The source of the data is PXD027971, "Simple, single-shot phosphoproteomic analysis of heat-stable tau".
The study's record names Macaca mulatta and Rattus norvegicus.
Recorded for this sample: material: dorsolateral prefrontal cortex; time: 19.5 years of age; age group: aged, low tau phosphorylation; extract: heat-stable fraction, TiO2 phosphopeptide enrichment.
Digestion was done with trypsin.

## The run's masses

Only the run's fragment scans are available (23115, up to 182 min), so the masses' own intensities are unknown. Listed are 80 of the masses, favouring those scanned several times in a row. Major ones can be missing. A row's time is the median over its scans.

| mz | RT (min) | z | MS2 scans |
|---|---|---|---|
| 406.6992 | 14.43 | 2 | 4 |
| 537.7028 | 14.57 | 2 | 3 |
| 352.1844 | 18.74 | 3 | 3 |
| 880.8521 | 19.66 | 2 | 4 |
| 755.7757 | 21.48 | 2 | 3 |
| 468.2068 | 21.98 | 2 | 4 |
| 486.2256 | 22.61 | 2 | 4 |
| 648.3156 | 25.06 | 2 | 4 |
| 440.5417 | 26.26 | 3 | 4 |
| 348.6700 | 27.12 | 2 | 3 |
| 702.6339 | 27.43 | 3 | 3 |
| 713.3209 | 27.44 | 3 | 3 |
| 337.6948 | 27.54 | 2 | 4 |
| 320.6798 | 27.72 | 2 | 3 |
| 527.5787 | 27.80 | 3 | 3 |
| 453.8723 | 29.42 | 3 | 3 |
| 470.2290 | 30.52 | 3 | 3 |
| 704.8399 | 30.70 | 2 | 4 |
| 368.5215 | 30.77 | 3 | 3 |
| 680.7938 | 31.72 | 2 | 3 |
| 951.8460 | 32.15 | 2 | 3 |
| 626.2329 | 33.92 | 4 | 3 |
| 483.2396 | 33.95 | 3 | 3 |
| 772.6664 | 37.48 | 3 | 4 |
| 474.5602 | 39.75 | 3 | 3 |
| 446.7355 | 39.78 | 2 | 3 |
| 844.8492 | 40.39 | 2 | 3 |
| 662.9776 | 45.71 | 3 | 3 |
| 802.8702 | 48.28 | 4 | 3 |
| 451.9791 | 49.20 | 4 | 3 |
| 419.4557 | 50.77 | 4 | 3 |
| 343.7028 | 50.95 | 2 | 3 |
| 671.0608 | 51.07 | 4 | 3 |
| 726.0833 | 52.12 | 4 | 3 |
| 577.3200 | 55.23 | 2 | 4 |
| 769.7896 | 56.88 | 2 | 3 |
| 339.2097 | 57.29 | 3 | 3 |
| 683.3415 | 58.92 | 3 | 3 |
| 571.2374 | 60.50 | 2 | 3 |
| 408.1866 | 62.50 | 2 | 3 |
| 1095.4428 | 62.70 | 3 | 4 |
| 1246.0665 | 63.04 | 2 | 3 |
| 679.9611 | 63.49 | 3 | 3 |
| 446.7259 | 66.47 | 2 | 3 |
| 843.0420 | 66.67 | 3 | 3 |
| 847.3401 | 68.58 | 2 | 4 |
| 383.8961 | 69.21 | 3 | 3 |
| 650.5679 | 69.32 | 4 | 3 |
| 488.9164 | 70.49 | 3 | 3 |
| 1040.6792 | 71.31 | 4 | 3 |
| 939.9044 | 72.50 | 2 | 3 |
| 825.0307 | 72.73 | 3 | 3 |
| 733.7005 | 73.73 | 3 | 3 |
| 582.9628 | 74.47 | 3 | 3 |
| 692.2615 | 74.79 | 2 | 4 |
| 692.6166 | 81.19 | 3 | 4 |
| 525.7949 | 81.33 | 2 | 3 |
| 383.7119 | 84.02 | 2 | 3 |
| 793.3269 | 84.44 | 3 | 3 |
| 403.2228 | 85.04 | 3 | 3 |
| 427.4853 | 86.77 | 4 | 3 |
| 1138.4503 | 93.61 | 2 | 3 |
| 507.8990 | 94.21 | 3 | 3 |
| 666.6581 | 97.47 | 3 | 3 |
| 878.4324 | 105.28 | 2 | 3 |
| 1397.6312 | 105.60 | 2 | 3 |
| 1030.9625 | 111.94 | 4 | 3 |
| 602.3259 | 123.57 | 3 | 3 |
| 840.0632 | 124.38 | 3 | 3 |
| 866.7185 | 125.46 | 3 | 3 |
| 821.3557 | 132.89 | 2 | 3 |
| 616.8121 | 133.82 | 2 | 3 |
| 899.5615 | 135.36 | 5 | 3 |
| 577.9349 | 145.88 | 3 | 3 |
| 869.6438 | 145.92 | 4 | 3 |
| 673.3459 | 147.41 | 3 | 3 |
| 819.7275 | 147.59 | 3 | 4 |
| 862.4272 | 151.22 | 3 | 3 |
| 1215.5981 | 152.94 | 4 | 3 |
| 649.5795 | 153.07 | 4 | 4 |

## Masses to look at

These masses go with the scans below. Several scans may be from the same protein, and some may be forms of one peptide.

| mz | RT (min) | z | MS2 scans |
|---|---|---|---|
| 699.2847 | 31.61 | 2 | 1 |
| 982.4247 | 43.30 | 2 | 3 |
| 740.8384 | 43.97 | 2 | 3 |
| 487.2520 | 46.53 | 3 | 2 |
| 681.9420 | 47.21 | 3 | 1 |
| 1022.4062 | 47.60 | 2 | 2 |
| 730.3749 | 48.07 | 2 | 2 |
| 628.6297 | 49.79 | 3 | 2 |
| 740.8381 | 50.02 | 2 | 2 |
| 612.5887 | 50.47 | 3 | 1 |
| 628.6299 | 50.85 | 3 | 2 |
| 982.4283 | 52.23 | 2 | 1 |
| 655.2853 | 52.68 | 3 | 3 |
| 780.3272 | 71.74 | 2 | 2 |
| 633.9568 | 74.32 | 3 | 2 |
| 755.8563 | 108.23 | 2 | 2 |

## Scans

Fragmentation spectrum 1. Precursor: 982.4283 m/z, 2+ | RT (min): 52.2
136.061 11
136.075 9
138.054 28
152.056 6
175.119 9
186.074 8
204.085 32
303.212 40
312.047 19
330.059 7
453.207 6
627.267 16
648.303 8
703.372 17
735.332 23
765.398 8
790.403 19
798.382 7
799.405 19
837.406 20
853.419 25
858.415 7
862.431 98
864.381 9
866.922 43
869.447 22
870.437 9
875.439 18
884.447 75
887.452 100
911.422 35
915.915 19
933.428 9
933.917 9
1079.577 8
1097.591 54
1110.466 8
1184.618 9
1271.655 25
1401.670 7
Fragment ions: {"303.212": "y2 +RK", "703.372": "y6", "790.403": "y7 +S", "887.452": "y8 +P", "1097.591": "y10 +PI", "1184.618": "y11 +S", "1271.655": "y12 +S", "869.447": "y8-H2O", "1079.577": "y10-H2O", "799.405": "y15-H3PO4^2", "933.428": "p-H3PO4^2"}
Call: TS(+79.97)S(+79.97)KESSPIPSPTSDRK (0.65); T(+79.97)SS(+79.97)KESSPIPSPTSDRK (0.25); T(+79.97)S(+79.97)SKESSPIPSPTSDRK (0.05)
The doubt is over which residue is modified.
Source protein: Spectrin beta chain (SPTBN1, I0FIZ4)

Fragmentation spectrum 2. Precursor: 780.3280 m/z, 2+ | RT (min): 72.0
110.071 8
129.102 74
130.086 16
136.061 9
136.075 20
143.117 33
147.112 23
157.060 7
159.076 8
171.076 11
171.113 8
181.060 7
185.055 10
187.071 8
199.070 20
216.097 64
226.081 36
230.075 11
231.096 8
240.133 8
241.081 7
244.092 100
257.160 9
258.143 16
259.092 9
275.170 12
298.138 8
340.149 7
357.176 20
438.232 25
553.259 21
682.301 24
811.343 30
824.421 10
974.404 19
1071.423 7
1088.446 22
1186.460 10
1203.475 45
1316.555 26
Fragment ions: {"147.112": "y1 +K", "275.170": "y2 +Q", "438.232": "y3 +Y", "553.259": "y4 +D", "682.301": "y5 +E", "811.343": "y6 +E", "974.404": "y7 +Y", "1088.446": "y8 +N", "1203.475": "y9 +D", "1316.555": "y10 +I", "244.092": "b2 +NE", "357.176": "b3 +I", "129.102": "y1-H2O", "130.086": "y1-NH3", "257.160": "y2-H2O", "258.143": "y2-NH3", "1071.423": "y8-NH3", "226.081": "b2-H2O", "340.149": "b3-NH3", "216.097": "a2", "230.075": "int DN", "231.096": "int EE-CO", "241.081": "int EE-H2O", "259.092": "int EE", "136.075": "Imm-Y"}
Call: NEIDNYEEDYQK (0.99)
Source protein: Spectrin beta chain (SPTBN1, I0FIZ4)

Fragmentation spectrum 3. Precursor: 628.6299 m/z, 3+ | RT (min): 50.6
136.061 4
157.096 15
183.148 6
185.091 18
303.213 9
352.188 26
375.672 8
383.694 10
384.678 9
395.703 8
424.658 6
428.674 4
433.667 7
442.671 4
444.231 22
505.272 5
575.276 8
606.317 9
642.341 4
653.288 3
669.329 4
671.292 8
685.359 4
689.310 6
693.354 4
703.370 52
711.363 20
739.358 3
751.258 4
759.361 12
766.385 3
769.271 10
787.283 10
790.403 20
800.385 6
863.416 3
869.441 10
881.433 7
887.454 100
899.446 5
Fragment ions: {"303.213": "y2 +RK", "505.272": "y4 +SD", "606.317": "y5 +T", "703.370": "y6 +P", "352.188": "y6^2", "790.403": "y7 +S", "395.703": "y7^2", "887.454": "y8 +P", "444.231": "y8^2", "787.283": "b7", "442.671": "b8^2 +P", "685.359": "y6-H2O", "869.441": "y8-H2O", "689.310": "b7-H3PO4", "769.271": "b7-H2O", "433.667": "b8-H2O^2", "899.446": "b9-H3PO4", "157.096": "int PS-CO", "185.091": "int PS"}
Call: TSSKESS(+79.97)PIPSPTSDRK (0.45); TS(+79.97)SKESSPIPSPTSDRK (0.15); TSS(+79.97)KESSPIPSPTSDRK (0.15); T(+79.97)SSKESSPIPSPTSDRK (0.15)
The doubt is over which residue is modified.
Source protein: Spectrin beta chain (SPTBN1, I0FIZ4)

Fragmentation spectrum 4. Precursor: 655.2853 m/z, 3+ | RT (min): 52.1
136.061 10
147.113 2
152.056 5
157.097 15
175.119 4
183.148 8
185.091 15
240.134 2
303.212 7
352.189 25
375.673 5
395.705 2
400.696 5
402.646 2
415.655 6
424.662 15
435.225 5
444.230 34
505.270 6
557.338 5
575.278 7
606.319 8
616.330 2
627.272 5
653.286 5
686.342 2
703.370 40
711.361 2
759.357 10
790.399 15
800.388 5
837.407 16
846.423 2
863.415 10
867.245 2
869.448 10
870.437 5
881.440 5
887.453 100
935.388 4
Fragment ions: {"147.113": "y1 +K", "303.212": "y2 +R", "505.270": "y4 +SD", "606.319": "y5 +T", "703.370": "y6 +P", "352.189": "y6^2", "790.399": "y7 +S", "395.705": "y7^2", "887.453": "y8 +P", "444.230": "y8^2", "867.245": "b7", "686.342": "y6-NH3", "869.448": "y8-H2O", "435.225": "y8-H2O^2", "157.097": "int PS-CO", "185.091": "int PS"}
Call: TS(+79.97)SKESS(+79.97)PIPSPTSDRK (0.20); T(+79.97)SSKESS(+79.97)PIPSPTSDRK (0.15); TSS(+79.97)KESS(+79.97)PIPSPTSDRK (0.15); TSSKES(+79.97)S(+79.97)PIPSPTSDRK (0.15)
The doubt is over which residue is modified.
Source protein: Spectrin beta chain (SPTBN1, I0FIZ4), if the peptide is right

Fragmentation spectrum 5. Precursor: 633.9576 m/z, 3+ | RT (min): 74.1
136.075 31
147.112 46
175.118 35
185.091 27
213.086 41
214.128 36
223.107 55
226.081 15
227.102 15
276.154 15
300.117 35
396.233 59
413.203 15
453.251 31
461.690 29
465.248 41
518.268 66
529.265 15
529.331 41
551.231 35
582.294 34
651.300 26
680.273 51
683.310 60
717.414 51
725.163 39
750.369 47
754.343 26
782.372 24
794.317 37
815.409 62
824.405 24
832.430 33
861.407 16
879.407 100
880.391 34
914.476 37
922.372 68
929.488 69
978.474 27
Fragment ions: {"147.112": "y1 +K", "276.154": "y2 +E", "651.300": "y5 +M(+15.99)VE", "750.369": "y6 +V", "879.407": "y7 +E", "978.474": "y8 +V", "214.128": "b2 +RG", "551.231": "b5 +S(+79.97)IG", "680.273": "b6 +E", "794.317": "b7 +N", "922.372": "b8 +Q", "461.690": "b8^2", "815.409": "y7-CH4SO", "914.476": "y8-CH4SO", "396.233": "b4-H3PO4", "453.251": "b5-H3PO4", "582.294": "b6-H3PO4"}
Call: RGS(+79.97)IGENQVEVM(+15.99)VEEK (0.99)
Source protein: Caldesmon 1 (CALD1, F7H4L5)

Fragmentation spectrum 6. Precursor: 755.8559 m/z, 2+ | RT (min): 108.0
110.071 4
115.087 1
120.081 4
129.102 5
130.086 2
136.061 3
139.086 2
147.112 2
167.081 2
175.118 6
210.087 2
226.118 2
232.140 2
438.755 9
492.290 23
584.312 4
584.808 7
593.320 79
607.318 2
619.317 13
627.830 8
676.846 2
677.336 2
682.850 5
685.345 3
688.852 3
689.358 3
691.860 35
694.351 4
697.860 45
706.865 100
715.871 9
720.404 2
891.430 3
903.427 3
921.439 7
Fragment ions: {"175.118": "y1 +R", "232.140": "y2 +G", "492.290": "y4 +IF", "607.318": "y5 +D", "720.404": "y6 +I", "438.755": "y7^2 +R", "593.320": "y10^2 +PPD", "584.312": "y10-H2O^2", "584.808": "y10-NH3^2", "627.830": "y11-H3PO4^2", "921.439": "b9-H3PO4", "706.865": "p-H3PO4^2", "694.351": "int PPDRID", "120.081": "Imm-F"}
Call: ASS(+79.97)PPDRIDIFGR (0.95)
Source protein: Arginine and glutamate rich 1 (ARGLU1, F7HNY2)

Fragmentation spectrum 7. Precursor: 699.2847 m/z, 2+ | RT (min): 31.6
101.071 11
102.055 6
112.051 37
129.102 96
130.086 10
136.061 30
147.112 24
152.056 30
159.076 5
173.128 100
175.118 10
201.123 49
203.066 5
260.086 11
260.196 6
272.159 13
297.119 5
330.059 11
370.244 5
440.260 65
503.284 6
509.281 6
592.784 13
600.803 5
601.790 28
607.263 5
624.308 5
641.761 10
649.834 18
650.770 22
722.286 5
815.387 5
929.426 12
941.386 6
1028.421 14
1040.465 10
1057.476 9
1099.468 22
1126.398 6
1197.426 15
Fragment ions: {"175.118": "y1 +R", "440.260": "y4 +PPA", "607.263": "y5 +S(+79.97)", "722.286": "y6 +D", "1126.398": "y10", "1197.426": "y11 +A", "201.123": "b2 +TV", "272.159": "b3 +A", "509.281": "y5-H3PO4", "624.308": "y6-H3PO4", "941.386": "y9-H3PO4", "1028.421": "y10-H3PO4", "1099.468": "y11-H3PO4", "173.128": "a2", "159.076": "int AS", "203.066": "int SD"}
Call: TVASSDDDS(+79.97)PPAR (0.99)
Source protein: B-cell CLL/lymphoma 9 protein (BCL9, F7D4Z2)

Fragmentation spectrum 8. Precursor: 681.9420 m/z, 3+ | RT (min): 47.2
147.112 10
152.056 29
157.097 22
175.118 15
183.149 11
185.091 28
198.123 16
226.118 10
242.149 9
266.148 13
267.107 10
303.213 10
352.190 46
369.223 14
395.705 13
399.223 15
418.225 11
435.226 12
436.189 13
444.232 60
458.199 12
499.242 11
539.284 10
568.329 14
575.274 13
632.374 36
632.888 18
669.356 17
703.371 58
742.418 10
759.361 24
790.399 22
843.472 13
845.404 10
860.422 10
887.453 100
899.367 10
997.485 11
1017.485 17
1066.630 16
Fragment ions: {"147.112": "y1 +K", "303.213": "y2 +R", "703.371": "y6", "352.190": "y6^2", "790.399": "y7 +S", "395.705": "y7^2", "887.453": "y8 +P", "444.232": "y8^2", "435.226": "y8-H2O^2", "157.097": "int PS-CO", "185.091": "int PS"}
Call: TS(+79.97)SKES(+79.97)S(+79.97)PIPSPTSDRK (0.15); T(+79.97)SSKES(+79.97)S(+79.97)PIPSPTSDRK (0.15); TSS(+79.97)KES(+79.97)S(+79.97)PIPSPTSDRK (0.10); T(+79.97)S(+79.97)SKESS(+79.97)PIPSPTSDRK (0.10)
The doubt is over which residue is modified.
Source protein: Spectrin beta chain (SPTBN1, I0FIZ4), if the peptide is right

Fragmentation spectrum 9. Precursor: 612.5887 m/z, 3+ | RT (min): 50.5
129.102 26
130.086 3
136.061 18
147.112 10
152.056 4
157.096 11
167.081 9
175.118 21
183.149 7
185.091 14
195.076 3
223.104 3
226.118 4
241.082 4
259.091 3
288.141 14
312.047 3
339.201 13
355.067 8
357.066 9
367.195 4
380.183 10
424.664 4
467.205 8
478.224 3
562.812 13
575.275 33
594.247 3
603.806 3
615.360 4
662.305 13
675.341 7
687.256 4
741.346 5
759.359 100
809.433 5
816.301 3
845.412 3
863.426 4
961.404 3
Fragment ions: {"175.118": "y1 +R", "478.224": "y4 +TSD", "575.275": "y5 +P", "288.141": "y5^2", "662.305": "y6 +S", "759.359": "y7 +P", "380.183": "y7^2", "741.346": "y7-H2O", "157.096": "int PS-CO", "167.081": "int PS-H2O", "185.091": "int PS"}
Call: TSSKES(+79.97)S(+79.97)PIPSPTSDR (0.30); TS(+79.97)SKESS(+79.97)PIPSPTSDR (0.20); TSS(+79.97)KESS(+79.97)PIPSPTSDR (0.15); T(+79.97)SSKESS(+79.97)PIPSPTSDR (0.10)
The doubt is over which residue is modified.
Source protein: Spectrin beta chain (SPTBN1, I0FIZ4), if the peptide is right

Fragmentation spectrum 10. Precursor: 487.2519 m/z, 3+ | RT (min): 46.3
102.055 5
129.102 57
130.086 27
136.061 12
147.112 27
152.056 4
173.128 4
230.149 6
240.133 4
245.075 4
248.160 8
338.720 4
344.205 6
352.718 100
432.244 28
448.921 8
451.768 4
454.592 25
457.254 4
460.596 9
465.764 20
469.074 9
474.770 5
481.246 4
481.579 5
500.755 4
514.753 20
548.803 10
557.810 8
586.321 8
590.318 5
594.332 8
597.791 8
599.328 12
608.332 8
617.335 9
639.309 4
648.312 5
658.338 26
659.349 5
Fragment ions: {"147.112": "y1 +K", "248.160": "y2 +T", "432.244": "y4 +PS", "658.338": "y6 +PE", "514.753": "b8^2", "129.102": "y1-H2O", "130.086": "y1-NH3", "230.149": "y2-H2O", "617.335": "y11-H3PO4^2", "352.718": "b6-H3PO4^2", "465.764": "b8-H3PO4^2", "557.810": "b10-H3PO4^2", "597.791": "b10-H2O^2", "608.332": "b11-H3PO4^2", "648.312": "b11-H2O^2", "454.592": "p-H3PO4^3", "481.246": "p-H2O^3", "481.579": "p-NH3^3", "102.055": "Imm-E"}
Call: KRRPPS(+79.97)PEPSTK (0.90)
Source protein: Spectrin beta chain (SPTBN1, I0FIZ4)

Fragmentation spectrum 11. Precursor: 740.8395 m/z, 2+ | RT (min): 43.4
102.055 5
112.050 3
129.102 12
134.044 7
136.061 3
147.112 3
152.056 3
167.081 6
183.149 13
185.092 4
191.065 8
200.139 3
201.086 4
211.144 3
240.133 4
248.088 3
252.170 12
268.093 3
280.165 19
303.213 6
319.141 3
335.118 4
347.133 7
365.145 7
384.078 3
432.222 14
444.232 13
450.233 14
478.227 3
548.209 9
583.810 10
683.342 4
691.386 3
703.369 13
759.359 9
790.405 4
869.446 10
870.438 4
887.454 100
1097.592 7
Fragment ions: {"147.112": "y1 +K", "303.213": "y2 +R", "703.369": "y6", "790.405": "y7 +S", "887.454": "y8 +P", "444.232": "y8^2", "1097.592": "y10 +PI", "384.078": "b3 +ESS(+79.97)", "129.102": "y1-H2O", "869.446": "y8-H2O", "583.810": "y11-H3PO4^2", "102.055": "a1", "167.081": "int PS-H2O", "183.149": "int PI-CO", "185.092": "int PS", "211.144": "int PI"}
Call: ESS(+79.97)PIPSPTSDRK (0.98)
Source protein: Spectrin beta chain (SPTBN1, I0FIZ4)

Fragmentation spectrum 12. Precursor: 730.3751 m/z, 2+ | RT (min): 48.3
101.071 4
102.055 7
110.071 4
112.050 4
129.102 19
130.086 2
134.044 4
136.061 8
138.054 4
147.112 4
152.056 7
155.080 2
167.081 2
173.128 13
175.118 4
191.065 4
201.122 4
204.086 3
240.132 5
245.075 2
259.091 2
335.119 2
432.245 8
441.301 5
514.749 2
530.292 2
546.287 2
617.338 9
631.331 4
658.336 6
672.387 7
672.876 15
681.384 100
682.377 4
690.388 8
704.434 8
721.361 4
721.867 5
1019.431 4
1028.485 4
The same neutral mass as scan 10, at another charge, but 2 min later. Recurring here: that scan's b8^2, y1, y4 and y6.
Fragment ions: {"147.112": "y1 +K", "432.245": "y4 +PST", "658.336": "y6 +PE", "1019.431": "y9 +PPS(+79.97)", "441.301": "b3 +KRR", "1028.485": "b8", "514.749": "b8^2", "129.102": "y1-H2O", "130.086": "y1-NH3", "617.338": "y11-H3PO4^2", "704.434": "b6-H3PO4", "681.384": "p-H3PO4^2", "721.361": "p-H2O^2", "721.867": "p-NH3^2", "102.055": "Imm-E"}
Call: KRRPPS(+79.97)PEPSTK (0.90)
Source protein: Spectrin beta chain (SPTBN1, I0FIZ4)

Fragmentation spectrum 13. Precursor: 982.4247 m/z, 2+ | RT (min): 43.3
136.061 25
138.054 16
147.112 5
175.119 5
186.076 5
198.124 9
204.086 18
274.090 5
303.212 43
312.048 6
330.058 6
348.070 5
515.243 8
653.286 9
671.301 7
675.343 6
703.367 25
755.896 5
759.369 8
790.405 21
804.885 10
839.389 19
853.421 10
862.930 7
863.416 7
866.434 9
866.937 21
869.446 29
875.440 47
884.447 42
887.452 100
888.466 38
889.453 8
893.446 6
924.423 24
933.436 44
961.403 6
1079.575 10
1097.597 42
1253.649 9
Against scan 11, the neutral mass is about 483.17 Da heavier. Shared peaks include scan 11's y1, y2, y6, y7, y8 and y10.
Fragment ions: {"147.112": "y1 +K", "303.212": "y2 +R", "703.367": "y6", "790.405": "y7 +S", "887.452": "y8 +P", "1097.597": "y10 +PI", "804.885": "y14^2", "869.446": "y8-H2O", "1079.575": "y10-H2O", "1253.649": "y12-H3PO4", "755.896": "y14-H3PO4^2", "839.389": "y15-H3PO4^2", "515.243": "b5-H3PO4", "933.436": "p-H3PO4^2"}
Call: TSS(+79.97)KESS(+79.97)PIPSPTSDRK (0.70); TSS(+79.97)KES(+79.97)SPIPSPTSDRK (0.20); T(+79.97)SSKESS(+79.97)PIPSPTSDRK (0.05)
The doubt is over which residue is modified.
Source protein: Spectrin beta chain (SPTBN1, I0FIZ4)

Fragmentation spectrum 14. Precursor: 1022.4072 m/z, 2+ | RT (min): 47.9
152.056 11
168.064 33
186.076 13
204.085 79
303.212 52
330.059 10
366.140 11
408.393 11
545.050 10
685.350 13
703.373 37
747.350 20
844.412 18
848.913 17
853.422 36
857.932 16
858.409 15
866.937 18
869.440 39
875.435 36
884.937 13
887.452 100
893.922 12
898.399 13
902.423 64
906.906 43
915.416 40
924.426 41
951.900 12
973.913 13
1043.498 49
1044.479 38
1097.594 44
Fragment ions: {"303.212": "y2 +RK", "703.373": "y6", "887.452": "y8 +PS", "1097.594": "y10 +PI", "685.350": "y6-H2O", "869.440": "y8-H2O"}
Call: TSS(+79.97)KES(+79.97)S(+79.97)PIPSPTSDRK (0.15); TS(+79.97)SKES(+79.97)S(+79.97)PIPSPTSDRK (0.15); T(+79.97)SSKES(+79.97)S(+79.97)PIPSPTSDRK (0.15); T(+79.97)SS(+79.97)KESS(+79.97)PIPSPTSDRK (0.10)
The doubt is over which residue is modified.
Source protein: Spectrin beta chain (SPTBN1, I0FIZ4), if the peptide is right

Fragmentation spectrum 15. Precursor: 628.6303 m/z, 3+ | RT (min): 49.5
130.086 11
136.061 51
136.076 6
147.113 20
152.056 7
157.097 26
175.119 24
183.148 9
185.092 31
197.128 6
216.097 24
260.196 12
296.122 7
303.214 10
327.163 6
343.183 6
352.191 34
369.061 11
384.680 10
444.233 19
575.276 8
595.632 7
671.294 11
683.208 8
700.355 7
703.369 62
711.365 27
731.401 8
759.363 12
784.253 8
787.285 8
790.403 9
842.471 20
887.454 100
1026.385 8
Fragment ions: {"147.113": "y1 +K", "303.214": "y2 +R", "703.369": "y6", "352.191": "y6^2", "790.403": "y7 +S", "887.454": "y8 +P", "444.233": "y8^2", "787.285": "b7", "130.086": "y1-NH3", "343.183": "y6-H2O^2", "157.097": "int PS-CO", "185.092": "int PS"}
Call: TSSKESS(+79.97)PIPSPTSDRK (0.30); TS(+79.97)SKESSPIPSPTSDRK (0.20); TSS(+79.97)KESSPIPSPTSDRK (0.15); T(+79.97)SSKESSPIPSPTSDRK (0.10)
The doubt is over which residue is modified.
Source protein: Spectrin beta chain (SPTBN1, I0FIZ4), if the peptide is right

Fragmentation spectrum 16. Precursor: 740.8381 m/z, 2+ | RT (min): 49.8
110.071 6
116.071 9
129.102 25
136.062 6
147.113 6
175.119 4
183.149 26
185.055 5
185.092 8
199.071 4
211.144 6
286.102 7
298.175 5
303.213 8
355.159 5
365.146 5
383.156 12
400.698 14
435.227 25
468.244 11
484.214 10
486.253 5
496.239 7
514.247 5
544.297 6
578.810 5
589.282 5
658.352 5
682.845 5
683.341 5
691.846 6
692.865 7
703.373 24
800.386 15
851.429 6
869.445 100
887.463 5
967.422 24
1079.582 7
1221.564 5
The same precursor as scan 11, but 6 min later. A modification may sit on another residue here, which would move the fragments between the two sites. The peaks in common include that scan's y1, y2 and y6.
Fragment ions: {"147.113": "y1 +K", "303.213": "y2 +R", "703.373": "y6", "967.422": "y8 +PS(+79.97)", "484.214": "y8^2", "589.282": "y10^2 +PI", "514.247": "b5", "129.102": "y1-H2O", "869.445": "y8-H3PO4", "435.227": "y8-H3PO4^2", "1079.582": "y10-H3PO4", "199.071": "b2-H2O", "286.102": "b3-H2O", "383.156": "b4-H2O", "496.239": "b5-H2O", "486.253": "a5", "691.846": "p-H3PO4^2", "183.149": "int PI-CO", "185.092": "int SP", "211.144": "int PI", "298.175": "int SPI"}
Call: ESSPIPS(+79.97)PTSDRK (0.90)
Source protein: Spectrin beta chain (SPTBN1, I0FIZ4)

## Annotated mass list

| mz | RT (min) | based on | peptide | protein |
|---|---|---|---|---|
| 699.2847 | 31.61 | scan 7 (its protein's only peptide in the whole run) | TVASSDDDS(+79.97)PPAR | BCL9 (rests on one peptide) |
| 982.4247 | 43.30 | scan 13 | TSS(+79.97)KESS(+79.97)PIPSPTSDRK (site uncertain) | SPTBN1 |
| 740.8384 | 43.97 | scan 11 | ESS(+79.97)PIPSPTSDRK | SPTBN1 |
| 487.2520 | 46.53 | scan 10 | KRRPPS(+79.97)PEPSTK | SPTBN1 |
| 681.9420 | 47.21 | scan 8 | TS(+79.97)SKES(+79.97)S(+79.97)PIPSPTSDRK (only a guess) | SPTBN1, if the peptide is right |
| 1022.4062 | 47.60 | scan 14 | TSS(+79.97)KES(+79.97)S(+79.97)PIPSPTSDRK (only a guess) | SPTBN1, if the peptide is right |
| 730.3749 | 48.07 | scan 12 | KRRPPS(+79.97)PEPSTK | SPTBN1 |
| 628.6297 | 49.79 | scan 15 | TSSKESS(+79.97)PIPSPTSDRK (only a guess) | SPTBN1, if the peptide is right |
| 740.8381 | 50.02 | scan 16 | ESSPIPS(+79.97)PTSDRK | SPTBN1 |
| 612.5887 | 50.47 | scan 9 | TSSKES(+79.97)S(+79.97)PIPSPTSDR (only a guess) | SPTBN1, if the peptide is right |
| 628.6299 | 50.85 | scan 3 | TSSKESS(+79.97)PIPSPTSDRK (site uncertain) | SPTBN1 |
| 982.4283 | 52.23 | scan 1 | TS(+79.97)S(+79.97)KESSPIPSPTSDRK (site uncertain) | SPTBN1 |
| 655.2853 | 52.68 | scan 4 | TS(+79.97)SKESS(+79.97)PIPSPTSDRK (only a guess) | SPTBN1, if the peptide is right |
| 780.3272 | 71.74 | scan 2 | NEIDNYEEDYQK | SPTBN1 |
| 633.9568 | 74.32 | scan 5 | RGS(+79.97)IGENQVEVM(+15.99)VEEK | CALD1 |
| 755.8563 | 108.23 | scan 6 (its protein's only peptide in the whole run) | ASS(+79.97)PPDRIDIFGR | ARGLU1 (rests on one peptide) |

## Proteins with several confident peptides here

- Scans 1, 2, 3, 10, 11, 12, 13 and 16: 4 peptides of Spectrin beta chain (SPTBN1, I0FIZ4). These scans cover residues 1109-1120, 2097-2108 and 2159-2175 of its 2364 residues. Scans 4, 8, 9, 14 and 15 may belong here too.